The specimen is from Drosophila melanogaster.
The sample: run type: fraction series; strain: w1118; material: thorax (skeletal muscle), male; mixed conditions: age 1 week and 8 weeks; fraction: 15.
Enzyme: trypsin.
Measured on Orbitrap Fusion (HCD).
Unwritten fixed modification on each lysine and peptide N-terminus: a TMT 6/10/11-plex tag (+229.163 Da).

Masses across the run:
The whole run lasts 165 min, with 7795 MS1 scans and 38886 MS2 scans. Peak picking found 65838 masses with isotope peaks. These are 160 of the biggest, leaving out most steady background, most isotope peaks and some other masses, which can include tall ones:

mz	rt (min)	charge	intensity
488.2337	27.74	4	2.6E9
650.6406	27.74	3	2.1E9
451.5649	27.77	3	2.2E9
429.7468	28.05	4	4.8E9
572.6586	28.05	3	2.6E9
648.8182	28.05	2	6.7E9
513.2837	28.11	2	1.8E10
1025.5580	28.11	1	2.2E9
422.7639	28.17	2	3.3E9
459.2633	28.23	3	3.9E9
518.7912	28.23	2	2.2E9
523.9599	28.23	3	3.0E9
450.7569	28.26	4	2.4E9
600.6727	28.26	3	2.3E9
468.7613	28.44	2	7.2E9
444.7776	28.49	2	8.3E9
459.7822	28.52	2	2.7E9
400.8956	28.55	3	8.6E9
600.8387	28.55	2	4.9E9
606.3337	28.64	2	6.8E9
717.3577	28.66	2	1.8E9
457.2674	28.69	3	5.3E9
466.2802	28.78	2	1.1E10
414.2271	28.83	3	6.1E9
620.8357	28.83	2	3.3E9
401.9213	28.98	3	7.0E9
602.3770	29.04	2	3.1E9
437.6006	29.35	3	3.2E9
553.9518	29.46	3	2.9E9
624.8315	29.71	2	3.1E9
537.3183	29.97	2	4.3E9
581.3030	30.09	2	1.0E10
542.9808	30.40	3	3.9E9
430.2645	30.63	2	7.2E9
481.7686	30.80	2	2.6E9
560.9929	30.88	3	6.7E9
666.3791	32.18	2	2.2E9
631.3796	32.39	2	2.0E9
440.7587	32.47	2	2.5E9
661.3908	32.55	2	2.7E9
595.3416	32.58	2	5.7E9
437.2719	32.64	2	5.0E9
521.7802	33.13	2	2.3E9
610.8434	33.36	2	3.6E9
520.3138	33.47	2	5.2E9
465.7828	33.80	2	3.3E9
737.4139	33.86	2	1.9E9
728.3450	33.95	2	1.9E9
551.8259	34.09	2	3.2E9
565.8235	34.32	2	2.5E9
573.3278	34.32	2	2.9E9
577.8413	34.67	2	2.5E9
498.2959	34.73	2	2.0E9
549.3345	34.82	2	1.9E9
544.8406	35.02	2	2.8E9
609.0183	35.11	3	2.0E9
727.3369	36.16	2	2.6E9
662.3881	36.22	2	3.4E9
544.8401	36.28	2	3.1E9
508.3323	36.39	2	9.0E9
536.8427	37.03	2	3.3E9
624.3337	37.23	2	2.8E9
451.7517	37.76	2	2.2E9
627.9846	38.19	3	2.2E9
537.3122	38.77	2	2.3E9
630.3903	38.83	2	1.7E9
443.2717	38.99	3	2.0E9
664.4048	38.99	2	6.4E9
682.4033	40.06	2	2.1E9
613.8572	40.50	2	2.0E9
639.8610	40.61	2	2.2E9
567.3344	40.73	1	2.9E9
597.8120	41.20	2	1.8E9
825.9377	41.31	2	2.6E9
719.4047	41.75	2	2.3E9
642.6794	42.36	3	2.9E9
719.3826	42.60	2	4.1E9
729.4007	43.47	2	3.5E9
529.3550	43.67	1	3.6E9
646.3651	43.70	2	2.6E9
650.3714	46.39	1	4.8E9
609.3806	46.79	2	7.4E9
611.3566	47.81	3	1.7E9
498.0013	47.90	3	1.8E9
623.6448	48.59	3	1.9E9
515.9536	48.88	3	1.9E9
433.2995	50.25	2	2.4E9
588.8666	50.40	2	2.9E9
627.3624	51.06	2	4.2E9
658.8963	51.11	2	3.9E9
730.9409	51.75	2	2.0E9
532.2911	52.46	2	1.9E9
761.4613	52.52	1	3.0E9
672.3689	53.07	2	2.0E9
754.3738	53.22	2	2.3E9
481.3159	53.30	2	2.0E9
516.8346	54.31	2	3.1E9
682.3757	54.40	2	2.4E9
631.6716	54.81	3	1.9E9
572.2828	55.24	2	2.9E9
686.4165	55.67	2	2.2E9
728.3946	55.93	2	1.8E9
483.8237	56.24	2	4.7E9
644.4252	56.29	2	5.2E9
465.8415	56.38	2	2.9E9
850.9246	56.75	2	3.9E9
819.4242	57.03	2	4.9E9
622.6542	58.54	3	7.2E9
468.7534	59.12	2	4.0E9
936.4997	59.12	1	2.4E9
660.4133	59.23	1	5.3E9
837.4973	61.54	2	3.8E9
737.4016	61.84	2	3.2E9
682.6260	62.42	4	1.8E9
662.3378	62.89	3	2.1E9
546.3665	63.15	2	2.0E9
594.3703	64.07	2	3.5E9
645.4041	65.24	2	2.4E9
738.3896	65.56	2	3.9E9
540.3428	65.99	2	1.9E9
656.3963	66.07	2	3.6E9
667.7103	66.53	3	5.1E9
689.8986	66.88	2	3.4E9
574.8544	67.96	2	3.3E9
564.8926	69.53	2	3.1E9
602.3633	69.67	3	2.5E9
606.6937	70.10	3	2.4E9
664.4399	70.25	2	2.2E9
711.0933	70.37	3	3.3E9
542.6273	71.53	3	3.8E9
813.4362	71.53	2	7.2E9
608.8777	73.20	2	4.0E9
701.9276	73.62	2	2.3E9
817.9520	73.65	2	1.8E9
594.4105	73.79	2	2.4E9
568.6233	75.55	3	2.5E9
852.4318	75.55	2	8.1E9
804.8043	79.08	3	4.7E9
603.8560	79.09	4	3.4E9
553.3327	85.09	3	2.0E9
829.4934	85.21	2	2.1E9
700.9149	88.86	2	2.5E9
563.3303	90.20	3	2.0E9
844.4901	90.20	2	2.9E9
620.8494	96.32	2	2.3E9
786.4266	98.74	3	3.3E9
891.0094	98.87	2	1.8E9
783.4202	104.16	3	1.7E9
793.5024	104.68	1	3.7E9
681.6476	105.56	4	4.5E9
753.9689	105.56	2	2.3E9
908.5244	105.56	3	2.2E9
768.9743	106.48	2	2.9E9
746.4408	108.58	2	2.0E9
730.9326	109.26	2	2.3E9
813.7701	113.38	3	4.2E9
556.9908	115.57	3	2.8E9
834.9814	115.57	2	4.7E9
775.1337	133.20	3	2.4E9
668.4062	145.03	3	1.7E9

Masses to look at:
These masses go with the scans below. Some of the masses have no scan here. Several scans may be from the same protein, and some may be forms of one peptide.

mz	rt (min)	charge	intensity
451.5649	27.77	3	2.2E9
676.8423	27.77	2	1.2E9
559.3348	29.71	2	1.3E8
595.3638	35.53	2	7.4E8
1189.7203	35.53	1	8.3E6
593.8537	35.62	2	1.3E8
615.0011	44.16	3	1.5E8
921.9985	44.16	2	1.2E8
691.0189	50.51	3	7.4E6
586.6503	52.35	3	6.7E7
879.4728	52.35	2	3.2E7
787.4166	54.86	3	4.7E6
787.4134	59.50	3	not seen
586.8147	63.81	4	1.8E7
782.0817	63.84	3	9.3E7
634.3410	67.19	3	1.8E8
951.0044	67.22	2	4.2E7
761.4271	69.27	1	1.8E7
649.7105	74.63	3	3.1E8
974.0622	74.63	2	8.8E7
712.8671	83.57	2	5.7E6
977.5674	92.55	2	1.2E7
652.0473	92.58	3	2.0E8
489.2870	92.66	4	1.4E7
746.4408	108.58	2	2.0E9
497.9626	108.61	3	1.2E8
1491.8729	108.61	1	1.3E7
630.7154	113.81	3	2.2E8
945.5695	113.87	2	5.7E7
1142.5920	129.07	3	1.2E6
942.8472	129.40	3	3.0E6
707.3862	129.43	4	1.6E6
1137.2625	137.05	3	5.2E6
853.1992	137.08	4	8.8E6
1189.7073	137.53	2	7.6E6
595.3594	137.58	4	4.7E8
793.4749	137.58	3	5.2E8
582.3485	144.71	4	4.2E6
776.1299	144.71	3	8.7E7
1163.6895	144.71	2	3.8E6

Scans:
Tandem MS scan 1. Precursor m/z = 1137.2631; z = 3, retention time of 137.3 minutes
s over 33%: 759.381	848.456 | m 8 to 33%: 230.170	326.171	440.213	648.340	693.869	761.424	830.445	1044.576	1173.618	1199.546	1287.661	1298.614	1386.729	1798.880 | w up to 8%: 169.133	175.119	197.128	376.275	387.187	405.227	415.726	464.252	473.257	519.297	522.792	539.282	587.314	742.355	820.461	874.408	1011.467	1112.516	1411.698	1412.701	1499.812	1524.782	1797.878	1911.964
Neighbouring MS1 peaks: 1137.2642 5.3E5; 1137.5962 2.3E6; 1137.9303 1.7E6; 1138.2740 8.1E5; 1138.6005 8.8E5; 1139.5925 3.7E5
Fragment matches: 175.119 y1 | 405.227 y3 | 759.381 y6 | 874.408 y7 | 1011.467 y8 | 1112.516 y9 | 1199.546 y10 | 1298.614 y11 | 1411.698 y12 | 1524.782 y13 | 1797.878 y16 | 519.297 b3 | 648.340 b4 | 761.424 b5 | 848.456 b6 | 1044.576 b8 | 1173.618 b9 | 1287.661 b10 | 1386.729 b11 | 1499.812 b12 | 742.355 y6-NH3 | 830.445 b6-H2O | 820.461 a6 | 169.133 int. PV-CO | 197.128 int. PV | 326.171 int. PVE | 387.187 int. IGTD | 440.213 int. PVEN | 539.282 int. PVENV | 230.170 whole tag | 1412.701 y12 isotope | 1798.880 y16 isotope
Plausible peptides:
  TSTELSPVENVIIGTDILVSTHDPQEMVR 99%

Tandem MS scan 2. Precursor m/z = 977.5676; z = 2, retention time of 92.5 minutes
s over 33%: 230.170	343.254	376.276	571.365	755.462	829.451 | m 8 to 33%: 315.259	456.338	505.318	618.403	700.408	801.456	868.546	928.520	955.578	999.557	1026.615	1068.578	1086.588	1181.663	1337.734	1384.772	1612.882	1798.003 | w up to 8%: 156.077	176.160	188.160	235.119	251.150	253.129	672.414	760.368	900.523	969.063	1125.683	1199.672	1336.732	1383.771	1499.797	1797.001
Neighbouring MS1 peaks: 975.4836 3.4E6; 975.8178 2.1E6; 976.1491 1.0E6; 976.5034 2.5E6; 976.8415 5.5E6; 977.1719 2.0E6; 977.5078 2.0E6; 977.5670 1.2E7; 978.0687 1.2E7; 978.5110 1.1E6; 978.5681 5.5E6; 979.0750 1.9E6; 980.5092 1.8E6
Fragment matches: 376.276 y1 | 505.318 y2 | 618.403 y3 | 755.462 y4 | 868.546 y5 | 955.578 y6 | 1026.615 y7 | 1125.683 y8 | 1383.771 y10 | 343.254 b1 | 456.338 b2 | 571.365 b3 | 700.408 b4 | 829.451 b5 | 928.520 b6 | 999.557 b7 | 1086.588 b8 | 1199.672 b9 | 1336.732 b10 | 1068.578 b8-H2O | 1181.663 b9-H2O | 315.259 a1 | 672.414 a4 | 801.456 a5 | 900.523 a6 | 251.150 int. LH | 230.170 whole tag | 1337.734 b10 isotope | 1384.772 y10 isotope
Plausible peptides:
  ILDEEVASLHLEK 99%

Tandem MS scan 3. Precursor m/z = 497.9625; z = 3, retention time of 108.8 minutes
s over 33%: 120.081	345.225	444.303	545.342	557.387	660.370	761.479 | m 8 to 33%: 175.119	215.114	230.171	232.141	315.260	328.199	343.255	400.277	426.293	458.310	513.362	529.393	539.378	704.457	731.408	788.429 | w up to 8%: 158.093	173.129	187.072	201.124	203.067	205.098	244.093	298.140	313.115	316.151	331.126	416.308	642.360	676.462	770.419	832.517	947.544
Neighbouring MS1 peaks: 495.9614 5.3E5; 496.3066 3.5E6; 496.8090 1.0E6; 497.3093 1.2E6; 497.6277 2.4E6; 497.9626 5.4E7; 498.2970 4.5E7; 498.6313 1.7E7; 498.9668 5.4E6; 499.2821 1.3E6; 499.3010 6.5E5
Fragment matches: 175.119 y1 | 232.141 y2 | 345.225 y3 | 458.310 y4 | 545.342 y5 | 660.370 y6 | 731.408 y7 | 788.429 y8 | 343.255 b1 | 444.303 b2 | 557.387 b3 | 704.457 b4 | 761.479 b5 | 832.517 b6 | 947.544 b7 | 158.093 y1-NH3 | 215.114 y2-NH3 | 328.199 y3-NH3 | 642.360 y6-H2O | 770.419 y8-H2O | 426.293 b2-H2O | 539.378 b3-H2O | 315.260 a1 | 416.308 a2 | 529.393 a3 | 676.462 a4 | 173.129 int. SI-CO | 187.072 int. AD | 201.124 int. SI | 203.067 int. DS | 205.098 int. FG | 244.093 int. GAD | 298.140 int. DSI-H2O | 316.151 int. DSI | 331.126 int. GADS | 120.081 immonium F | 230.171 whole tag
Plausible peptides:
  ITLFGADSIIGR 99%

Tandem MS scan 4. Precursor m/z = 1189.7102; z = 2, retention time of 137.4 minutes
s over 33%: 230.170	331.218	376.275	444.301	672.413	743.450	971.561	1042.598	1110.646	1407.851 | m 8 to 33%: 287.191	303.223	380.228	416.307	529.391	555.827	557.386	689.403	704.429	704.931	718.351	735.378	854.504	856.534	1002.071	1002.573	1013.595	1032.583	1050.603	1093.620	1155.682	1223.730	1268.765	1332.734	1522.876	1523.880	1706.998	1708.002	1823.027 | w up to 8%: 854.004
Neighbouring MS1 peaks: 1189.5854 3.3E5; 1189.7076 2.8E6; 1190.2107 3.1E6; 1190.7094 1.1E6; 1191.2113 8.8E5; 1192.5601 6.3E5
Fragment matches: 376.275 y1 | 689.403 y4 | 1013.595 y7 | 1110.646 y8 | 1223.730 y9 | 1407.851 y11 | 704.429 y11++ | 1522.876 y12 | 1706.998 y14 | 854.004 y14++ | 331.218 b1 | 444.301 b2 | 557.386 b3 | 672.413 b4 | 743.450 b5 | 856.534 b6 | 971.561 b7 | 1042.598 b8 | 1155.682 b9 | 1268.765 b10 | 1002.071 b17++ | 1093.620 y8-NH3 | 303.223 a1 | 416.307 a2 | 529.391 a3 | 230.170 whole tag | 704.931 y11++ isotope | 854.504 y14++ isotope | 1523.880 y12 isotope | 1708.002 y14 isotope
Plausible peptides:
  TLIDALDAILPPARPTDK 99%

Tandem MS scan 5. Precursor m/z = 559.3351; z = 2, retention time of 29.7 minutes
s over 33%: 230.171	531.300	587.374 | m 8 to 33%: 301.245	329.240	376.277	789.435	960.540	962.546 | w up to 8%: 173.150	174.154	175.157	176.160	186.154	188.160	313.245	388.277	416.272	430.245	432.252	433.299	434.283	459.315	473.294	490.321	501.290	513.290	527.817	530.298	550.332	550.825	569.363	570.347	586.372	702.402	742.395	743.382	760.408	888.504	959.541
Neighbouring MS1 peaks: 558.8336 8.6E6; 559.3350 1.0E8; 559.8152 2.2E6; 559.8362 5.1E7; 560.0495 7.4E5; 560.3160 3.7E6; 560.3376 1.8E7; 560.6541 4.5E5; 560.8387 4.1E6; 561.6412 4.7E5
Fragment matches: -
Plausible peptides: no peptide assigned

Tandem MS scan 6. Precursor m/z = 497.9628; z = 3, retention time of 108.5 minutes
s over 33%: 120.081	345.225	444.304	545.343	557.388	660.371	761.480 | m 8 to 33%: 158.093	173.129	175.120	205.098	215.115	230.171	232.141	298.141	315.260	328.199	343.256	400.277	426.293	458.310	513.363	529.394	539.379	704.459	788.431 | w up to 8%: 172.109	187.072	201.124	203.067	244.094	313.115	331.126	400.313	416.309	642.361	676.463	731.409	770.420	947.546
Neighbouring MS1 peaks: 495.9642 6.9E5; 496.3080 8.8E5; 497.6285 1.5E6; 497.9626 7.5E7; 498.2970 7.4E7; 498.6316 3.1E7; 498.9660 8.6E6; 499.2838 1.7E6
Same precursor as scan 3 and at about the same time. Shared peaks include scan 3's y1, y2, y3, y4, y5, y6, y7 and y8.
Fragment matches: 175.120 y1 | 232.141 y2 | 345.225 y3 | 458.310 y4 | 545.343 y5 | 660.371 y6 | 731.409 y7 | 788.431 y8 | 343.256 b1 | 444.304 b2 | 557.388 b3 | 704.459 b4 | 761.480 b5 | 947.546 b7 | 158.093 y1-NH3 | 215.115 y2-NH3 | 328.199 y3-NH3 | 642.361 y6-H2O | 770.420 y8-H2O | 426.293 b2-H2O | 539.379 b3-H2O | 315.260 a1 | 416.309 a2 | 529.394 a3 | 676.463 a4 | 173.129 int. SI-CO | 187.072 int. AD | 201.124 int. SI | 203.067 int. DS | 205.098 int. FG | 244.094 int. GAD | 331.126 int. GADS | 120.081 immonium F | 230.171 whole tag
Plausible peptides:
  ITLFGADSIIGR 99%

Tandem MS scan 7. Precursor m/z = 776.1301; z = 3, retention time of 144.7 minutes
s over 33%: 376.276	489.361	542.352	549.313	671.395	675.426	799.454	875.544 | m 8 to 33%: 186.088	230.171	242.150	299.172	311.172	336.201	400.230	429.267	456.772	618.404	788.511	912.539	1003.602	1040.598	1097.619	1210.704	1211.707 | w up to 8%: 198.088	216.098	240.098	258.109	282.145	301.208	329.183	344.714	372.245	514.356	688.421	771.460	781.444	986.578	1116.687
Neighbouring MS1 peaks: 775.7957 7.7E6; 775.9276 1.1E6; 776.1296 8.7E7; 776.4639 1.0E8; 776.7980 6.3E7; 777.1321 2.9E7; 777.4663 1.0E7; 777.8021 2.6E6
Fragment matches: 376.276 y1 | 489.361 y2 | 618.404 y3 | 675.426 y4 | 788.511 y5 | 875.544 y6 | 1003.602 y7 | 1116.687 y8 | 301.208 b1 | 372.245 b2 | 429.267 b3 | 542.352 b4 | 671.395 b5 | 799.454 b6 | 912.539 b7 | 1040.598 b8 | 1097.619 b9 | 1210.704 b10 | 986.578 y7-NH3 | 781.444 b6-H2O | 514.356 a4 | 771.460 a6 | 186.088 int. QG | 198.088 int. QS-H2O | 216.098 int. QS | 240.098 int. EQ-H2O | 242.150 int. QL | 258.109 int. EQ | 299.172 int. LQG | 311.172 int. LQS-H2O | 329.183 int. LQS | 230.171 whole tag | 1211.707 b10 isotope
Plausible peptides:
  AAGLEQLQGLLQSLGELK 99%

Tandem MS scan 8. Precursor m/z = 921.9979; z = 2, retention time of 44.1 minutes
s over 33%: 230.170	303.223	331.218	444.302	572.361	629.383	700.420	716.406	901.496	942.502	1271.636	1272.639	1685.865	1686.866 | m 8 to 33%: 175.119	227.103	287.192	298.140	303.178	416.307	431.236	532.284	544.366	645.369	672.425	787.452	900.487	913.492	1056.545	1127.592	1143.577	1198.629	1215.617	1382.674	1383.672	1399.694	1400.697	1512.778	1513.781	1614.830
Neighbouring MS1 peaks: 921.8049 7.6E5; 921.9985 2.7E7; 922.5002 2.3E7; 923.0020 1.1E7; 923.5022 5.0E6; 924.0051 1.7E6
Fragment matches: 175.119 y1 | 303.178 y3 | 431.236 y4 | 532.284 y5 | 645.369 y6 | 716.406 y7 | 942.502 y9 | 1056.545 y10 | 1143.577 y11 | 1271.636 y13 | 1399.694 y14 | 1512.778 y15 | 331.218 b1 | 444.302 b2 | 572.361 b3 | 629.383 b4 | 700.420 b5 | 787.452 b6 | 901.496 b7 | 1127.592 b9 | 1198.629 b10 | 1382.674 y14-NH3 | 303.223 a1 | 416.307 a2 | 544.366 a3 | 672.425 a5 | 913.492 precursor-NH3++ | 227.103 int. PE | 298.140 int. PEA | 230.170 whole tag | 1272.639 y13 isotope | 1383.672 y14-NH3 isotope | 1400.697 y14 isotope | 1513.781 y15 isotope
Plausible peptides:
  TLQGASNPEALTQAGR 99%

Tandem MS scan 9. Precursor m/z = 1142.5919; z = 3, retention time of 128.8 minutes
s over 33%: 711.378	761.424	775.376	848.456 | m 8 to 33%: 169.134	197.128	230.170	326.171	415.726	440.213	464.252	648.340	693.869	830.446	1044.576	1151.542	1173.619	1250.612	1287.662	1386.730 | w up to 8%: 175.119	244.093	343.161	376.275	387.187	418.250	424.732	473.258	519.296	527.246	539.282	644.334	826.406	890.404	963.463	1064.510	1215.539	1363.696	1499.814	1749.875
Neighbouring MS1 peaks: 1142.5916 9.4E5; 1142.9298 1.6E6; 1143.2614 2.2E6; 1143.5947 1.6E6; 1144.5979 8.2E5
Against scan 1, the neutral mass is about 15.99 Da heavier. The peaks in common include scan 1's b5, b6, b8, b9, b10, b11, b12 and y1. Moved by the same mass: scan 1's y6 to 775.376, y7 to 890.404, y10 to 1215.539.
Fragment matches: 175.119 y1 | 775.376 y6 | 890.404 y7 | 1215.539 y10 | 418.250 b2 | 519.296 b3 | 648.340 b4 | 761.424 b5 | 848.456 b6 | 1044.576 b8 | 1173.619 b9 | 1287.662 b10 | 1386.730 b11 | 1499.814 b12 | 711.378 y6-CH4SO | 826.406 y7-CH4SO | 963.463 y8-CH4SO | 1064.510 y9-CH4SO | 1151.542 y10-CH4SO | 1250.612 y11-CH4SO | 1363.696 y12-CH4SO | 1749.875 y16-CH4SO | 830.446 b6-H2O | 169.134 int. PV-CO | 197.128 int. PV | 244.093 int. EN | 326.171 int. PVE | 343.161 int. VEN | 387.187 int. IGTD | 440.213 int. PVEN | 539.282 int. PVENV | 230.170 whole tag
Plausible peptides:
  TSTELSPVENVIIGTDILVSTHDPQEM(ox)VR 99%

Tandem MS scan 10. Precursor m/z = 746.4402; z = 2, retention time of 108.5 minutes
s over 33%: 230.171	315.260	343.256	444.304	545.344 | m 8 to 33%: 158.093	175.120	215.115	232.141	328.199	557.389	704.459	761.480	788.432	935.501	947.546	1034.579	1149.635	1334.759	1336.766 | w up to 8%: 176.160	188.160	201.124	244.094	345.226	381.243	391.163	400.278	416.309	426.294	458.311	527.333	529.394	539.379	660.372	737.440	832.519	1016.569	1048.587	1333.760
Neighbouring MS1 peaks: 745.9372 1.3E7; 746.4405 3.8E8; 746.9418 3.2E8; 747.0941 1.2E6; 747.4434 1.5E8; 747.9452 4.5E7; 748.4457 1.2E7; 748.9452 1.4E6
The same neutral mass as scan 3, in a different charge state and at about the same time. The peaks in common include scan 3's b7, y1, y2, y3, y4, y5, y6 and y8.
Fragment matches: 175.120 y1 | 232.141 y2 | 345.226 y3 | 458.311 y4 | 545.344 y5 | 660.372 y6 | 788.432 y8 | 935.501 y9 | 1048.587 y10 | 1149.635 y11 | 343.256 b1 | 444.304 b2 | 557.389 b3 | 704.459 b4 | 761.480 b5 | 832.519 b6 | 947.546 b7 | 1034.579 b8 | 158.093 y1-NH3 | 215.115 y2-NH3 | 328.199 y3-NH3 | 527.333 y5-H2O | 426.294 b2-H2O | 539.379 b3-H2O | 1016.569 b8-H2O | 315.260 a1 | 416.309 a2 | 529.394 a3 | 737.440 precursor-H2O++ | 201.124 int. SI | 244.094 int. GAD | 391.163 int. FGAD | 230.171 whole tag
Plausible peptides:
  ITLFGADSIIGR 99%

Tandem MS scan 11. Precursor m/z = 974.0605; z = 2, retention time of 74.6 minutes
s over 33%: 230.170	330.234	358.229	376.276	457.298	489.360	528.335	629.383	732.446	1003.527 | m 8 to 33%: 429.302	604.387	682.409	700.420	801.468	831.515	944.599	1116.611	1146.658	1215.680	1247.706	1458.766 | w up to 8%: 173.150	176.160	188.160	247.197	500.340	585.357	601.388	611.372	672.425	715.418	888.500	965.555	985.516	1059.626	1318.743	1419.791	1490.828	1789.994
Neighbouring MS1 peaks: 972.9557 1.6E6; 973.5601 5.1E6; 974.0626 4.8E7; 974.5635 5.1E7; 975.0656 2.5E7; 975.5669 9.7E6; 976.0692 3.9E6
Fragment matches: 376.276 y1 | 489.360 y2 | 604.387 y3 | 732.446 y4 | 831.515 y5 | 944.599 y6 | 1059.626 y7 | 1146.658 y8 | 1247.706 y9 | 1318.743 y10 | 1419.791 y11 | 1490.828 y12 | 358.229 b1 | 457.298 b2 | 528.335 b3 | 629.383 b4 | 700.420 b5 | 801.468 b6 | 888.500 b7 | 1003.527 b8 | 1116.611 b9 | 1215.680 b10 | 1458.766 b12 | 715.418 y4-NH3 | 611.372 b4-H2O | 682.409 b5-H2O | 985.516 b8-H2O | 330.234 a1 | 429.302 a2 | 500.340 a3 | 601.388 a4 | 672.425 a5 | 965.555 precursor-NH3++ | 230.170 whole tag
Plausible peptides:
  QVATATSDLVQDIK 99%

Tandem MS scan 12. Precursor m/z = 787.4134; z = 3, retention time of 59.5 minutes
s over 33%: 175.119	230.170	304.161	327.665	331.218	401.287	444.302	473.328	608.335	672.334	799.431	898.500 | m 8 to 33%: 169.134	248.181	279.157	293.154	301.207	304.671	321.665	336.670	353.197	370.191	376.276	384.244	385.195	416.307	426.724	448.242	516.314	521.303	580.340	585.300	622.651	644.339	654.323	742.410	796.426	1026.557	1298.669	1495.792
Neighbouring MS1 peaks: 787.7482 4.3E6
Fragment matches: 175.119 y1 | 401.287 y3 | 516.314 y4 | 742.410 y6 | 799.431 y7 | 898.500 y8 | 1026.557 y9 | 1298.669 y12 | 796.426 y15++ | 301.207 b1 | 448.242 b2 | 585.300 b3 | 293.154 b3++ | 672.334 b4 | 336.670 b4++ | 385.195 b5++ | 384.244 b2-CH4SO | 521.303 b3-CH4SO | 608.335 b4-CH4SO | 654.323 b4-H2O | 327.665 b4-H2O++ | 644.339 a4 | 230.170 whole tag
Plausible peptides:
  AM(ox)HSPPPVGNTQVGPEDLIR 99%

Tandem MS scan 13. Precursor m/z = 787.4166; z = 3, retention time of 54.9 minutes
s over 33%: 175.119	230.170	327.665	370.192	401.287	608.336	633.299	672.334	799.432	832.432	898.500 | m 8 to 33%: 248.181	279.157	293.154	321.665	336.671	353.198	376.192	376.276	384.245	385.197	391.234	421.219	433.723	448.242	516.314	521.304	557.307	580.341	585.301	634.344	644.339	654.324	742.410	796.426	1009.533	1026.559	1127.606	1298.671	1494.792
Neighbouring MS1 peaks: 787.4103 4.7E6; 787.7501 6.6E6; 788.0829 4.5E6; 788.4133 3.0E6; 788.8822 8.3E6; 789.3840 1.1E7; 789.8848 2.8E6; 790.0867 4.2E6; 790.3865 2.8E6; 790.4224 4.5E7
The same precursor as scan 12, but 5 min earlier. Shared peaks include scan 12's y3, y4, y6, y7, y8, y9, y12 and y15++.
Fragment matches: 175.119 y1 | 401.287 y3 | 516.314 y4 | 742.410 y6 | 799.432 y7 | 898.500 y8 | 1026.559 y9 | 1127.606 y10 | 1298.671 y12 | 1494.792 y14 | 796.426 y15++ | 448.242 b2 | 585.301 b3 | 293.154 b3++ | 672.334 b4 | 336.671 b4++ | 385.197 b5++ | 433.723 b6++ | 1009.533 y9-NH3 | 384.245 b2-CH4SO | 521.304 b3-CH4SO | 608.336 b4-CH4SO | 654.324 b4-H2O | 327.665 b4-H2O++ | 376.192 b5-H2O++ | 557.307 a3 | 644.339 a4 | 391.234 int. PPPV | 230.170 whole tag
Plausible peptides:
  AM(ox)HSPPPVGNTQVGPEDLIR 99%

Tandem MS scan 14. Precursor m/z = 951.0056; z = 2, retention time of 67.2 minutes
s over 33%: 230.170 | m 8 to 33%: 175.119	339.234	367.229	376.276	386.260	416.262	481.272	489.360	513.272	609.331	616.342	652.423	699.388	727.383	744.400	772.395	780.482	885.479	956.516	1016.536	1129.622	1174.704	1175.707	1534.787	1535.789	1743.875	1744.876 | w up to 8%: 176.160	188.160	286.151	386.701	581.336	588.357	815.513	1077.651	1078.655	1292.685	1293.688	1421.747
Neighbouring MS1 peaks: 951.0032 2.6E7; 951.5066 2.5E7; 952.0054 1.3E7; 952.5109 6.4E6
Fragment matches: 175.119 y1 | 416.262 y3 | 616.342 y5 | 1016.536 y9 | 1129.622 y10 | 1292.685 y11 | 1534.787 y13 | 367.229 b1 | 481.272 b2 | 609.331 b3 | 772.395 b4 | 885.479 b5 | 956.516 b6 | 286.151 y2-NH3 | 513.272 b7-H2O++ | 339.234 a1 | 581.336 a3 | 744.400 a4 | 230.170 whole tag | 1293.688 y11 isotope | 1535.789 y13 isotope
Plausible peptides:
  HNQYIASLEAELQR 99%

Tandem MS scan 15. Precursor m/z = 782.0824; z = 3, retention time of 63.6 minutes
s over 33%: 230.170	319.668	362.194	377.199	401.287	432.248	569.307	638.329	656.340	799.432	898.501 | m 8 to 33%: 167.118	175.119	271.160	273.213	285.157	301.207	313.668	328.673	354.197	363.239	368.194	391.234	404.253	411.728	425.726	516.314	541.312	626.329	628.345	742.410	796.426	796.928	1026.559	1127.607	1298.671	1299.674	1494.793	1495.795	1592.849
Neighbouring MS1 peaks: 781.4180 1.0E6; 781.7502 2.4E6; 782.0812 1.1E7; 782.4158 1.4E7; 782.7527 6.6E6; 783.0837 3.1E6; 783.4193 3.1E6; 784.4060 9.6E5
Compared with scan 12, the neutral mass is about 15.99 Da lighter. The peaks in common include scan 12's y3, y4, y6, y7, y8, y9, y12 and y15++. Moved by the same mass, divided by the ion's charge: scan 12's b2 to 432.248, b3 to 569.307, b3++ to 285.157, b4 to 656.340, b4++ to 328.673.
Fragment matches: 175.119 y1 | 401.287 y3 | 516.314 y4 | 742.410 y6 | 799.432 y7 | 898.501 y8 | 1026.559 y9 | 1127.607 y10 | 1298.671 y12 | 1494.793 y14 | 796.426 y15++ | 301.207 b1 | 432.248 b2 | 569.307 b3 | 285.157 b3++ | 656.340 b4 | 328.673 b4++ | 377.199 b5++ | 425.726 b6++ | 638.329 b4-H2O | 319.668 b4-H2O++ | 368.194 b5-H2O++ | 273.213 a1 | 404.253 a2 | 541.312 a3 | 628.345 a4 | 391.234 int. PPPV | 230.170 whole tag | 796.928 y15++ isotope | 1299.674 y12 isotope | 1495.795 y14 isotope
Plausible peptides:
  AMHSPPPVGNTQVGPEDLIR 99%

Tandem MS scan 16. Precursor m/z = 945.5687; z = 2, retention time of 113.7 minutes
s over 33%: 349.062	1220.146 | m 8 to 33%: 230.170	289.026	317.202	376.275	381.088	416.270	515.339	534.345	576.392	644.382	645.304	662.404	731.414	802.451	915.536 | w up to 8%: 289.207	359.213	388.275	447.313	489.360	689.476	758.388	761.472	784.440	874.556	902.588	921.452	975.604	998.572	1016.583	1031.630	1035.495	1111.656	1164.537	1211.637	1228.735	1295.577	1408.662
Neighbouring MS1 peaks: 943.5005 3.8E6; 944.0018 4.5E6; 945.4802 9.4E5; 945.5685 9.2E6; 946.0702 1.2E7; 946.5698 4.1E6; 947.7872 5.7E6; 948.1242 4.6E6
Fragment matches: 376.275 y1 | 447.313 y2 | 534.345 y3 | 662.404 y4 | 761.472 y5 | 874.556 y6 | 975.604 y7 | 317.202 b1 | 416.270 b2 | 515.339 b3 | 644.382 b4 | 731.414 b5 | 802.451 b6 | 915.536 b7 | 1016.583 b8 | 1228.735 b10 | 784.440 b6-H2O | 998.572 b8-H2O | 1111.656 b9-H2O | 289.207 a1 | 388.275 a2 | 230.170 whole tag
Plausible peptides:
  SVVESAITLVQSAK 99%

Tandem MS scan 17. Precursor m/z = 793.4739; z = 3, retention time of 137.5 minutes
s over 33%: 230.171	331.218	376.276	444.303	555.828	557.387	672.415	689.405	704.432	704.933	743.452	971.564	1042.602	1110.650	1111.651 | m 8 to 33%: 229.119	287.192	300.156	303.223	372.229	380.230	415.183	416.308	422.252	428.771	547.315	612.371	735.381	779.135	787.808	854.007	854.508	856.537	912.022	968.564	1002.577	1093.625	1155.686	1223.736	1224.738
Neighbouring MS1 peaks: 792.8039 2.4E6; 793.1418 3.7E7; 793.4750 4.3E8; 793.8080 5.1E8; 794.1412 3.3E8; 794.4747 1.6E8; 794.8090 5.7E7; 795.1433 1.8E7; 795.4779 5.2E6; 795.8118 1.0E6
The same neutral mass as scan 4, in a different charge state and at about the same time. Recurring here: scan 4's b8, b9, y1, y4, y8, y9, y11++ and y14++.
Fragment matches: 376.276 y1 | 689.405 y4 | 1110.650 y8 | 555.828 y8++ | 1223.736 y9 | 612.371 y9++ | 704.432 y11++ | 854.007 y14++ | 331.218 b1 | 444.303 b2 | 557.387 b3 | 672.415 b4 | 743.452 b5 | 856.537 b6 | 971.564 b7 | 1042.602 b8 | 1155.686 b9 | 1093.625 y8-NH3 | 547.315 y8-NH3++ | 303.223 a1 | 416.308 a2 | 787.808 precursor-NH3+++ | 229.119 int. ID | 300.156 int. IDA | 415.183 int. DALD | 422.252 int. PPAR | 230.171 whole tag | 704.933 y11++ isotope | 854.508 y14++ isotope | 1111.651 y8 isotope | 1224.738 y9 isotope
Plausible peptides:
  TLIDALDAILPPARPTDK 99%

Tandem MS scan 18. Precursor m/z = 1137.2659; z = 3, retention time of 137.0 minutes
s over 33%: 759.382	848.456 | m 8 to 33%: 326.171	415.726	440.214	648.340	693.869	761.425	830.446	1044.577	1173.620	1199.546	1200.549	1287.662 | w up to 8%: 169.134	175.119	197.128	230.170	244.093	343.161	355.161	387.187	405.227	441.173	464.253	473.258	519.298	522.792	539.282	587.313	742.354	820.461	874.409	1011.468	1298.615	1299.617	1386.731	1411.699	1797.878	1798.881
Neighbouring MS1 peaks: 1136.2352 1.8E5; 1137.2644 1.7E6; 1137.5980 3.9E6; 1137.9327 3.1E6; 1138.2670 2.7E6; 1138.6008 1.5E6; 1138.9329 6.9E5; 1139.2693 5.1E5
The same precursor as scan 1 and at about the same time. Recurring here: that scan's y3, y6, y7, y8, y10, y11, y12 and y16.
Fragment matches: 175.119 y1 | 405.227 y3 | 759.382 y6 | 874.409 y7 | 1011.468 y8 | 1199.546 y10 | 1298.615 y11 | 1411.699 y12 | 1797.878 y16 | 519.298 b3 | 648.340 b4 | 761.425 b5 | 848.456 b6 | 1044.577 b8 | 1173.620 b9 | 1287.662 b10 | 1386.731 b11 | 742.354 y6-NH3 | 830.446 b6-H2O | 820.461 a6 | 169.134 int. PV-CO | 197.128 int. PV | 244.093 int. EN | 326.171 int. PVE | 343.161 int. VEN | 355.161 int. PQE | 387.187 int. IGTD | 440.214 int. PVEN | 441.173 int. STHD | 539.282 int. PVENV | 230.170 whole tag | 1200.549 y10 isotope | 1299.617 y11 isotope | 1798.881 y16 isotope
Plausible peptides:
  TSTELSPVENVIIGTDILVSTHDPQEMVR 99%

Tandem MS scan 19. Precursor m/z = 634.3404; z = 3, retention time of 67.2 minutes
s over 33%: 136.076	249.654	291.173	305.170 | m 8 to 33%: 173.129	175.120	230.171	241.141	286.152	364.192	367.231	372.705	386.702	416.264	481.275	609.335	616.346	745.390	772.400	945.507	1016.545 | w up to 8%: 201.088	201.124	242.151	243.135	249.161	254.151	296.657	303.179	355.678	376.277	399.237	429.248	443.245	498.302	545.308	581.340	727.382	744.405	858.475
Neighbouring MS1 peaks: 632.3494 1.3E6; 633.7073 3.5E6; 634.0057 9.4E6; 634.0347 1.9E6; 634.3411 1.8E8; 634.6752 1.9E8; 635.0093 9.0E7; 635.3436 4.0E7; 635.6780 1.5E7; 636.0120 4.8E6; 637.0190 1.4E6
Same neutral mass as scan 14, in a different charge state and at about the same time. Shared peaks include scan 14's b1, b2, b3, b4, y1, y3, y5 and y9.
Fragment matches: 175.120 y1 | 303.179 y2 | 416.264 y3 | 545.308 y4 | 616.346 y5 | 745.390 y6 | 858.475 y7 | 945.507 y8 | 1016.545 y9 | 367.231 b1 | 481.275 b2 | 241.141 b2++ | 609.335 b3 | 305.170 b3++ | 772.400 b4 | 386.702 b4++ | 443.245 b5++ | 286.152 y2-NH3 | 399.237 y3-NH3 | 727.382 y6-H2O | 364.192 y6-H2O++ | 296.657 b3-NH3++ | 581.340 a3 | 744.405 a4 | 173.129 int. SL-CO | 201.088 int. EA | 201.124 int. SL | 242.151 int. LQ | 243.135 int. LE | 136.076 immonium Y | 230.171 whole tag
Plausible peptides:
  HNQYIASLEAELQR 99%

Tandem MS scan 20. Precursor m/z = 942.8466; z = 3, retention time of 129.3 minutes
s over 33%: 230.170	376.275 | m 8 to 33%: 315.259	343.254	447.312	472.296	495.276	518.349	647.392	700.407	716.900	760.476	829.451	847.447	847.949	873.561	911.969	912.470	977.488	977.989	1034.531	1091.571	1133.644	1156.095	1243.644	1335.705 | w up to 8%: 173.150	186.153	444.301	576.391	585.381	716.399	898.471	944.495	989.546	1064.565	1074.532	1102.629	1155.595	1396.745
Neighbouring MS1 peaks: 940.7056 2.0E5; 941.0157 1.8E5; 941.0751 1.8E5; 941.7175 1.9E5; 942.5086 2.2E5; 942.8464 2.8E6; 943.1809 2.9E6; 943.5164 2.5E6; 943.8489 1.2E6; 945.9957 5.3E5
Fragment matches: 376.275 y1 | 447.312 y2 | 518.349 y3 | 647.392 y4 | 760.476 y5 | 873.561 y6 | 1133.644 y8 | 343.254 b1 | 472.296 b2 | 585.381 b3 | 700.407 b4 | 829.451 b5 | 1074.532 b7 | 716.399 b8++ | 847.447 b10++ | 911.969 b11++ | 977.488 b12++ | 315.259 a1 | 444.301 a2 | 230.170 whole tag | 847.949 b10++ isotope | 912.470 b11++ isotope | 977.989 b12++ isotope
Plausible peptides:
  IELDENMKFDEMILEAAK 99%

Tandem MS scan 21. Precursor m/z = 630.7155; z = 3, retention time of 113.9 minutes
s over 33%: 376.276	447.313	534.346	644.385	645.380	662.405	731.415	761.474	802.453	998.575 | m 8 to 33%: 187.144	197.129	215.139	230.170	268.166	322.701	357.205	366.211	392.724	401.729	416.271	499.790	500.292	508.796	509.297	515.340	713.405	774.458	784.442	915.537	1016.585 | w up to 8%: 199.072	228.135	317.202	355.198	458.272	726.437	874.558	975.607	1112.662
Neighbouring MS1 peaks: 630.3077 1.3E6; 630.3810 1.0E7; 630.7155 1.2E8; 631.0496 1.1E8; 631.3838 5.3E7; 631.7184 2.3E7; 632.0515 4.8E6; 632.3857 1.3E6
The same neutral mass as scan 16, in a different charge state and at about the same time. Recurring here: that scan's b8, y1, y2, y3, y4, y5, y6 and y7.
Fragment matches: 376.276 y1 | 447.313 y2 | 534.346 y3 | 662.405 y4 | 761.474 y5 | 874.558 y6 | 975.607 y7 | 317.202 b1 | 416.271 b2 | 515.340 b3 | 644.385 b4 | 731.415 b5 | 802.453 b6 | 915.537 b7 | 1016.585 b8 | 645.380 y4-NH3 | 322.701 y4-H2O++ | 713.405 b5-H2O | 784.442 b6-H2O | 998.575 b8-H2O | 774.458 a6 | 187.144 int. IT-CO | 197.129 int. IT-H2O | 215.139 int. IT | 228.135 int. VQ | 230.170 whole tag
Plausible peptides:
  SVVESAITLVQSAK 99%

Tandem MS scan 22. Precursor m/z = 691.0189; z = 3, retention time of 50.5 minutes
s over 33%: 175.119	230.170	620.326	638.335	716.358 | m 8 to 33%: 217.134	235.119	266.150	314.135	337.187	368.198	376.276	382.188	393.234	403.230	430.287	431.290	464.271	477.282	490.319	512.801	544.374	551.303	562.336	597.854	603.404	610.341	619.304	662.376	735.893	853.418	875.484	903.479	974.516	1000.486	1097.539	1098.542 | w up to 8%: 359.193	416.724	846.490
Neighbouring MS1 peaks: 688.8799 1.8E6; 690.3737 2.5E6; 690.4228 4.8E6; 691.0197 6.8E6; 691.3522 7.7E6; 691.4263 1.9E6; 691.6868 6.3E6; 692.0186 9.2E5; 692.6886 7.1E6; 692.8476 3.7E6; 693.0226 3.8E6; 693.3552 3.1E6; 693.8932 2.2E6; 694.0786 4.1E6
Fragment matches: 175.119 y1 | 403.230 y3 | 619.304 y5 | 716.358 y6 | 853.418 y7 | 1000.486 y8 | 1097.539 y9 | 393.234 b1 | 464.271 b2 | 551.303 b3 | 638.335 b4 | 903.479 b7 | 974.516 b8 | 620.326 b4-H2O | 610.341 a4 | 875.484 a7 | 235.119 int. HP | 266.150 int. PPA | 314.135 int. PTD | 337.187 int. PPAA | 382.188 int. PFH | 230.170 whole tag | 1098.542 y9 isotope
Plausible peptides:
  YASSPPAAPFHPTDIDR 99%

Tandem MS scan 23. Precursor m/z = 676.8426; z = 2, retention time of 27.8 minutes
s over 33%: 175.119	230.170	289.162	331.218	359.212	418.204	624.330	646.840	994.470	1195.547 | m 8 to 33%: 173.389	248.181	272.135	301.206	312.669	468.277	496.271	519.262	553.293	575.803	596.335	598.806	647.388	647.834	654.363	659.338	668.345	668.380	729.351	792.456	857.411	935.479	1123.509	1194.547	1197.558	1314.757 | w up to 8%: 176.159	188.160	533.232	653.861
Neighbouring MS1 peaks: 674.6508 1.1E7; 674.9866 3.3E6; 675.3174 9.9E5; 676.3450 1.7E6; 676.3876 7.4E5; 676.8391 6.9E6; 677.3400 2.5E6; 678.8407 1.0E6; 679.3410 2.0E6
Fragment matches: 175.119 y1 | 289.162 y2 | 418.204 y3 | 533.232 y4 | 729.351 y6 | 857.411 y8 | 994.470 y9 | 359.212 b1 | 496.271 b2 | 553.293 b3 | 624.330 b4 | 935.479 b7 | 272.135 y2-NH3 | 331.218 a1 | 468.277 a2 | 596.335 a4 | 230.170 whole tag
Plausible peptides:
  EHGAPVDENR 99%

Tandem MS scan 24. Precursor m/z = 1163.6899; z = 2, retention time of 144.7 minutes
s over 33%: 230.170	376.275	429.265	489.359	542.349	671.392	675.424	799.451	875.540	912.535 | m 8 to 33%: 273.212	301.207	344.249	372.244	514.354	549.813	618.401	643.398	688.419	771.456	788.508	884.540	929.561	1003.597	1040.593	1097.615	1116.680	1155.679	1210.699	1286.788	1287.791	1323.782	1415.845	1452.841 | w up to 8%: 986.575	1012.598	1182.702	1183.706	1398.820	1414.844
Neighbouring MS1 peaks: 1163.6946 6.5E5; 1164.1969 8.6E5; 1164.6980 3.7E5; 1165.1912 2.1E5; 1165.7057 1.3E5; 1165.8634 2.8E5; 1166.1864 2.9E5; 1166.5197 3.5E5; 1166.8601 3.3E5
Same neutral mass as scan 7, at another charge and at about the same time. Recurring here: that scan's y1, y2, y3, y4, y5, y6, y7 and y8.
Fragment matches: 376.275 y1 | 489.359 y2 | 618.401 y3 | 675.424 y4 | 788.508 y5 | 875.540 y6 | 1003.597 y7 | 1116.680 y8 | 1286.788 y10 | 1414.844 y11 | 301.207 b1 | 372.244 b2 | 429.265 b3 | 542.349 b4 | 671.392 b5 | 799.451 b6 | 912.535 b7 | 1040.593 b8 | 1097.615 b9 | 1210.699 b10 | 1323.782 b11 | 986.575 y7-NH3 | 273.212 a1 | 344.249 a2 | 514.354 a4 | 643.398 a5 | 771.456 a6 | 884.540 a7 | 1012.598 a8 | 1182.702 a10 | 230.170 whole tag | 1183.706 a10 isotope | 1287.791 y10 isotope | 1415.845 y11 isotope
Plausible peptides:
  AAGLEQLQGLLQSLGELK 99%

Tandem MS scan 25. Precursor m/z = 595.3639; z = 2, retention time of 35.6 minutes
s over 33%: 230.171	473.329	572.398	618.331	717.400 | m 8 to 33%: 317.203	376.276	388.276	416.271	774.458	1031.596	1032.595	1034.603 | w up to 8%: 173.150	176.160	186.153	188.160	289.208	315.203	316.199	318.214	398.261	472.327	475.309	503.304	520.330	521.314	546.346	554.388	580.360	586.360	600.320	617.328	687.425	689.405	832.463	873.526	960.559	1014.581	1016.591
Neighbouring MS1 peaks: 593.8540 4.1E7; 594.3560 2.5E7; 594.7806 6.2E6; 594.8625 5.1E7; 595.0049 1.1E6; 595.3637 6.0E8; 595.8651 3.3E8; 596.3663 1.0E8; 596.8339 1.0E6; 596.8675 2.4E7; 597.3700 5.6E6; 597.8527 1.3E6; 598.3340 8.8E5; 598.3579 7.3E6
Fragment matches: 376.276 y1 | 473.329 y2 | 572.398 y3 | 687.425 y4 | 774.458 y5 | 873.526 y6 | 317.203 b1 | 416.271 b2 | 503.304 b3 | 618.331 b4 | 717.400 b5 | 554.388 y3-H2O | 398.261 b2-H2O | 600.320 b4-H2O | 289.208 a1 | 388.276 a2 | 475.309 a3 | 689.405 a5 | 586.360 precursor-H2O++ | 230.171 whole tag
Plausible peptides:
  SVSDVPK 99%

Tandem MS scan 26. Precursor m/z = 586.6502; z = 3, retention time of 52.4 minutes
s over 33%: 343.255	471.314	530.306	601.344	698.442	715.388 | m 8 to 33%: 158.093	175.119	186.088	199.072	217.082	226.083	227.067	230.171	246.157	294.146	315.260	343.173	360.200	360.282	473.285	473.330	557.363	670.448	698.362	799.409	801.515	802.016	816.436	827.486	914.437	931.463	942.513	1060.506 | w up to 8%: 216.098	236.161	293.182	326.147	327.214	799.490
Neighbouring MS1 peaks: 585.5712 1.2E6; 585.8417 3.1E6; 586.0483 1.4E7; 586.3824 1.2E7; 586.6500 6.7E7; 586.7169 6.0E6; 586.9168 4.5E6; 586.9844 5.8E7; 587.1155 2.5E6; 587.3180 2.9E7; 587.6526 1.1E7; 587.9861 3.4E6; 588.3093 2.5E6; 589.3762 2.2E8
Fragment matches: 175.119 y1 | 246.157 y2 | 360.200 y3 | 473.285 y4 | 530.306 y5 | 601.344 y6 | 715.388 y7 | 816.436 y8 | 931.463 y9 | 1060.506 y10 | 343.255 b1 | 471.314 b2 | 698.442 b4 | 827.486 b5 | 942.513 b6 | 158.093 y1-NH3 | 343.173 y3-NH3 | 698.362 y7-NH3 | 799.409 y8-NH3 | 914.437 y9-NH3 | 315.260 a1 | 557.363 a3 | 670.448 a4 | 799.490 a5 | 186.088 int. NA | 199.072 int. DT-H2O | 216.098 int. TN | 217.082 int. DT | 230.171 whole tag
Plausible peptides:
  LQNLEDTNAGLNAR 99%

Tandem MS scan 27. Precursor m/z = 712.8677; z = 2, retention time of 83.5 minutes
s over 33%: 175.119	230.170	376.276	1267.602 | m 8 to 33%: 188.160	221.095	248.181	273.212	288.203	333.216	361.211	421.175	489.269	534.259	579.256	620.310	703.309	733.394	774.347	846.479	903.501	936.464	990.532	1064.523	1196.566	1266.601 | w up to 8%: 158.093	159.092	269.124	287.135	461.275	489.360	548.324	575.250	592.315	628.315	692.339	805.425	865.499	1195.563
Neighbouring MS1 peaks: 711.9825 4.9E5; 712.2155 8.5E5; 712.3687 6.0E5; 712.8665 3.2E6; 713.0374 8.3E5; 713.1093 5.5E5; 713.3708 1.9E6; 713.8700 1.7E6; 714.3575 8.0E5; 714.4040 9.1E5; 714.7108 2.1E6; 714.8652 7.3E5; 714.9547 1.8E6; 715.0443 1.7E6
Fragment matches: 175.119 y1 | 579.256 y5 | 692.339 y6 | 805.425 y7 | 936.464 y8 | 1064.523 y9 | 361.211 b1 | 489.269 b2 | 620.310 b3 | 733.394 b4 | 846.479 b5 | 903.501 b6 | 990.532 b7 | 158.093 y1-NH3 | 287.135 y2-NH3 | 333.216 a1 | 461.275 a2 | 592.315 a3 | 230.170 whole tag
Plausible peptides:
  MQMLLGSMER 99%

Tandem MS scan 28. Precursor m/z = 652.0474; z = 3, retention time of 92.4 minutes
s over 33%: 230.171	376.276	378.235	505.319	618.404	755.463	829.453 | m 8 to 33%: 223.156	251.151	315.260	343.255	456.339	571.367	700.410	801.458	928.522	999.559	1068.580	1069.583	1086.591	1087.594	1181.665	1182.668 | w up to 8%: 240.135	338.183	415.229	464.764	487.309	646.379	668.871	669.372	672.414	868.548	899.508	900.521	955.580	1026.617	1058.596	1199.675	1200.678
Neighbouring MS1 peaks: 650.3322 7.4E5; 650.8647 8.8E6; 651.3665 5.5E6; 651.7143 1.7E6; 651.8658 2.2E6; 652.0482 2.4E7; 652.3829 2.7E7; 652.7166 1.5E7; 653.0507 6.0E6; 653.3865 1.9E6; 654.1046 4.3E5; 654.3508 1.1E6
The same neutral mass as scan 2, in a different charge state and at about the same time. Shared peaks include scan 2's b9, y1, y2, y3, y4, y5, y6 and y7.
Fragment matches: 376.276 y1 | 505.319 y2 | 618.404 y3 | 755.463 y4 | 378.235 y4++ | 868.548 y5 | 955.580 y6 | 1026.617 y7 | 343.255 b1 | 456.339 b2 | 571.367 b3 | 700.410 b4 | 829.453 b5 | 928.522 b6 | 999.559 b7 | 1086.591 b8 | 1199.675 b9 | 668.871 b10++ | 487.309 y2-H2O | 1068.580 b8-H2O | 1181.665 b9-H2O | 315.260 a1 | 672.414 a4 | 801.458 a5 | 900.521 a6 | 1058.596 a8 | 646.379 precursor-NH3+++ | 223.156 int. LH-CO | 251.151 int. LH | 338.183 int. SLH | 230.171 whole tag | 1069.583 b8-H2O isotope | 1087.594 b8 isotope | 1182.668 b9-H2O isotope | 1200.678 b9 isotope
Plausible peptides:
  ILDEEVASLHLEK 99%

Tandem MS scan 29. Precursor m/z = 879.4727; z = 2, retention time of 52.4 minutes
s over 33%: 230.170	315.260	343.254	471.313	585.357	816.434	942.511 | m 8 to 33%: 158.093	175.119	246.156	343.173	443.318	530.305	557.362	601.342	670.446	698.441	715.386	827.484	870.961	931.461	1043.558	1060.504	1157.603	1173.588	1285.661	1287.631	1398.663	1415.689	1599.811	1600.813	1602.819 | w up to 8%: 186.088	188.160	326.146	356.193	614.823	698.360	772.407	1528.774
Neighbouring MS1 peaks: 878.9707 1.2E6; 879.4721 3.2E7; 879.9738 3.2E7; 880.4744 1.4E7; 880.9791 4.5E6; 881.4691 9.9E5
Same neutral mass as scan 26, at another charge and at about the same time. The peaks in common include that scan's y1, y2, y5, y6, y7, y8, y9 and y10.
Fragment matches: 175.119 y1 | 246.156 y2 | 530.305 y5 | 601.342 y6 | 715.386 y7 | 816.434 y8 | 931.461 y9 | 1060.504 y10 | 1173.588 y11 | 1287.631 y12 | 1415.689 y13 | 343.254 b1 | 471.313 b2 | 585.357 b3 | 698.441 b4 | 827.484 b5 | 942.511 b6 | 1043.558 b7 | 1157.603 b8 | 1285.661 b10 | 158.093 y1-NH3 | 343.173 y3-NH3 | 698.360 y7-NH3 | 1398.663 y13-NH3 | 315.260 a1 | 443.318 a2 | 557.362 a3 | 670.446 a4 | 870.961 precursor-NH3++ | 186.088 int. NA | 356.193 int. QNL | 230.170 whole tag
Plausible peptides:
  LQNLEDTNAGLNAR 99%

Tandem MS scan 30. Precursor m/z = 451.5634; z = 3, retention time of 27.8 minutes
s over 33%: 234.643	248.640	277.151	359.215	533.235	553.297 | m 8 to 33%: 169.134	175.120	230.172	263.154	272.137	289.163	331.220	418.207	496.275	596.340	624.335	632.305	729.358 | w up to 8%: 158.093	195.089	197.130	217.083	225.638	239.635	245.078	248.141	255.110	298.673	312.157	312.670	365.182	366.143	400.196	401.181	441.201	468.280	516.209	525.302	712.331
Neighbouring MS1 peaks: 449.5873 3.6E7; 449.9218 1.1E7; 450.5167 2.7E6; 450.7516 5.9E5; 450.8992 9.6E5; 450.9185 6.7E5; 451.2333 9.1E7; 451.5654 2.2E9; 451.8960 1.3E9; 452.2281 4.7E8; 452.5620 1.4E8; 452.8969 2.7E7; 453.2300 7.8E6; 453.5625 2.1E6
Same neutral mass as scan 23, at another charge and at about the same time. Shared peaks include scan 23's b2, b3, b4, y1, y2, y3, y4 and y6.
Fragment matches: 175.120 y1 | 289.163 y2 | 418.207 y3 | 533.235 y4 | 632.305 y5 | 729.358 y6 | 365.182 y6++ | 359.215 b1 | 496.275 b2 | 248.640 b2++ | 553.297 b3 | 277.151 b3++ | 624.335 b4 | 312.670 b4++ | 158.093 y1-NH3 | 272.137 y2-NH3 | 400.196 y3-H2O | 401.181 y3-NH3 | 516.209 y4-NH3 | 712.331 y6-NH3 | 239.635 b2-H2O++ | 331.220 a1 | 468.280 a2 | 525.302 a3 | 596.340 a4 | 169.134 int. PV-CO | 195.089 int. HG | 197.130 int. PV | 217.083 int. DE-CO | 245.078 int. DE | 312.157 int. PVD | 441.201 int. PVDE | 230.172 whole tag
Plausible peptides:
  EHGAPVDENR 99%

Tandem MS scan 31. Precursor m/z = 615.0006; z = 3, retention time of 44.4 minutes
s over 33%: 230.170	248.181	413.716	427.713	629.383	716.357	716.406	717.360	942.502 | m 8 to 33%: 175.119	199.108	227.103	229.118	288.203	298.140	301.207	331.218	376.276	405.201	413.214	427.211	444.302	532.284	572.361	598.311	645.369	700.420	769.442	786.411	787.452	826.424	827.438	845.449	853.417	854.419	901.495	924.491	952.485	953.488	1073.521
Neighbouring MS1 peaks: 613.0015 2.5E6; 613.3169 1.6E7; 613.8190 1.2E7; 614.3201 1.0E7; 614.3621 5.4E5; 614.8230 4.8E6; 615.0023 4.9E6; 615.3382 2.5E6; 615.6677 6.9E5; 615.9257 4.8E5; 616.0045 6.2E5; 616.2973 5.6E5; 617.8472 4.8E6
Same neutral mass as scan 8, at another charge and at about the same time. Shared peaks include scan 8's b5, b6, b7, y1, y5, y6, y7 and y9.
Fragment matches: 175.119 y1 | 532.284 y5 | 645.369 y6 | 716.406 y7 | 845.449 y8 | 942.502 y9 | 331.218 b1 | 444.302 b2 | 572.361 b3 | 629.383 b4 | 700.420 b5 | 787.452 b6 | 901.495 b7 | 827.438 y8-H2O | 924.491 y9-H2O | 769.442 b6-H2O | 298.140 int. PEA | 230.170 whole tag
Plausible peptides:
  TLQGASNPEALTQAGR 99%

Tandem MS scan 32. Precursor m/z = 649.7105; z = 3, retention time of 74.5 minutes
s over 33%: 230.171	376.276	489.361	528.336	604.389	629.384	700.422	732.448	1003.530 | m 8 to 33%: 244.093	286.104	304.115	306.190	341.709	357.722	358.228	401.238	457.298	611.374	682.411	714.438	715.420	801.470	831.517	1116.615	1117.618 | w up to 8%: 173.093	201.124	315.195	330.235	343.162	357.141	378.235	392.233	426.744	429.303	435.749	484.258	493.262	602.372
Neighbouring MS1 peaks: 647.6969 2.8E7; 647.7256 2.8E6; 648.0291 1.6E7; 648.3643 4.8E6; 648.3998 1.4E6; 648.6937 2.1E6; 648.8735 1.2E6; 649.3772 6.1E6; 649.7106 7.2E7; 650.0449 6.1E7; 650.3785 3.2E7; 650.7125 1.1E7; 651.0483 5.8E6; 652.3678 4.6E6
The same neutral mass as scan 11, in a different charge state and at about the same time. Shared peaks include that scan's b6, b8, b9, y1, y2, y3, y4 and y5.
Fragment matches: 376.276 y1 | 489.361 y2 | 604.389 y3 | 732.448 y4 | 831.517 y5 | 358.228 b1 | 457.298 b2 | 528.336 b3 | 629.384 b4 | 700.422 b5 | 801.470 b6 | 1003.530 b8 | 1116.615 b9 | 714.438 y4-H2O | 715.420 y4-NH3 | 357.722 y4-H2O++ | 611.374 b4-H2O | 682.411 b5-H2O | 330.235 a1 | 429.303 a2 | 173.093 int. AT | 244.093 int. QD | 286.104 int. TSD-H2O | 304.115 int. TSD | 343.162 int. VQD | 230.171 whole tag | 1117.618 b9 isotope
Plausible peptides:
  QVATATSDLVQDIK 99%

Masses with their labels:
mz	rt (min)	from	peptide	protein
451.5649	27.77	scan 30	EHGAPVDENR	Sod1
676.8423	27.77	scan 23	EHGAPVDENR	Sod1
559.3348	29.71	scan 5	unassigned	-
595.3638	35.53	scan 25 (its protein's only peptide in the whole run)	SVSDVPK	Fdh (rests on one peptide)
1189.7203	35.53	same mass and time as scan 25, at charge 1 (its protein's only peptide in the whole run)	SVSDVPK	Fdh (rests on one peptide)
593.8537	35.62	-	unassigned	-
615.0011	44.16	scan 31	TLQGASNPEALTQAGR	rhea
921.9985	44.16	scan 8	TLQGASNPEALTQAGR	rhea
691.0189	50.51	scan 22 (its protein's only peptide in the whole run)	YASSPPAAPFHPTDIDR	Uncharacterized protein, isoform F (M9PBR6) (rests on one peptide)
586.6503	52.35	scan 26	LQNLEDTNAGLNAR	LamC
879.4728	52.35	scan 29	LQNLEDTNAGLNAR	LamC
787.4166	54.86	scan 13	AM(ox)HSPPPVGNTQVGPEDLIR	rhea
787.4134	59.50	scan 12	AM(ox)HSPPPVGNTQVGPEDLIR	rhea
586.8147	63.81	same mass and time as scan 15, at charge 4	AMHSPPPVGNTQVGPEDLIR	rhea
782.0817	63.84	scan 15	AMHSPPPVGNTQVGPEDLIR	rhea
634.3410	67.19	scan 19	HNQYIASLEAELQR	LamC
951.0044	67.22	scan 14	HNQYIASLEAELQR	LamC
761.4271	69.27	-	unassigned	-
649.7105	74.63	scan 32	QVATATSDLVQDIK	rhea
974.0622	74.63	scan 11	QVATATSDLVQDIK	rhea
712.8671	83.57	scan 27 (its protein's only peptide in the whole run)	MQMLLGSMER	MTOR-associated protein MEAK7 (Q9VM22) (rests on one peptide)
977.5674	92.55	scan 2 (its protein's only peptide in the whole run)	ILDEEVASLHLEK	Ahcy (rests on one peptide)
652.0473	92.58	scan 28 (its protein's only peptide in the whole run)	ILDEEVASLHLEK	Ahcy (rests on one peptide)
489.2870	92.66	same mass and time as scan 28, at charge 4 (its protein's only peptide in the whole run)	ILDEEVASLHLEK	Ahcy (rests on one peptide)
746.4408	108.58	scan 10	ITLFGADSIIGR	Sod1
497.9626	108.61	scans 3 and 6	ITLFGADSIIGR	Sod1
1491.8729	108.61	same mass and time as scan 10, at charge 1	ITLFGADSIIGR	Sod1
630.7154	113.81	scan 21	SVVESAITLVQSAK	rhea
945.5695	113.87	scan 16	SVVESAITLVQSAK	rhea
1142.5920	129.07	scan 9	TSTELSPVENVIIGTDILVSTHDPQEM(ox)VR	rhea
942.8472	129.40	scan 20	IELDENMKFDEMILEAAK	rhea
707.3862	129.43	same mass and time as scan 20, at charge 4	IELDENMKFDEMILEAAK	rhea
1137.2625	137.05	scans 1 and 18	TSTELSPVENVIIGTDILVSTHDPQEMVR	rhea
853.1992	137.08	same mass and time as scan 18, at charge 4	TSTELSPVENVIIGTDILVSTHDPQEMVR	rhea
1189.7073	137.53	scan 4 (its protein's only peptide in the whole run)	TLIDALDAILPPARPTDK	eEF1alpha1 (rests on one peptide)
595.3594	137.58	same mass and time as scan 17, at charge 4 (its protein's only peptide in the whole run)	TLIDALDAILPPARPTDK	eEF1alpha1 (rests on one peptide)
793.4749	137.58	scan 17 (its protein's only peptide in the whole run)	TLIDALDAILPPARPTDK	eEF1alpha1 (rests on one peptide)
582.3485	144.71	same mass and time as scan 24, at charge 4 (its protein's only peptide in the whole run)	AAGLEQLQGLLQSLGELK	Rtnl1-RD (rests on one peptide)
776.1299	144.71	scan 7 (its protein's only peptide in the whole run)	AAGLEQLQGLLQSLGELK	Rtnl1-RD (rests on one peptide)
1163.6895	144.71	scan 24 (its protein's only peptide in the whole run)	AAGLEQLQGLLQSLGELK	Rtnl1-RD (rests on one peptide)

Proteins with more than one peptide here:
- Scans 1, 8, 9, 11, 12, 13, 15, 16, 18, 20, 21, 31 and 32: 6 peptides of Rhea, isoform B (rhea, Q9VSL8). These scans cover residues 814-842, 1186-1201, 1541-1554, 1774-1787, 2168-2187 and 2340-2357 of its 2836 residues.
- Scans 3, 6, 10, 23 and 30: 2 peptides of Superoxide dismutase [Cu-Zn] (Sod1, P61851). These scans cover residues 69-78 and 103-114 of its 153 residues.
- Scans 14, 19, 26 and 29: 2 peptides of Lamin-C (LamC, Q03427). These scans cover residues 321-334 and 349-362 of its 621 residues.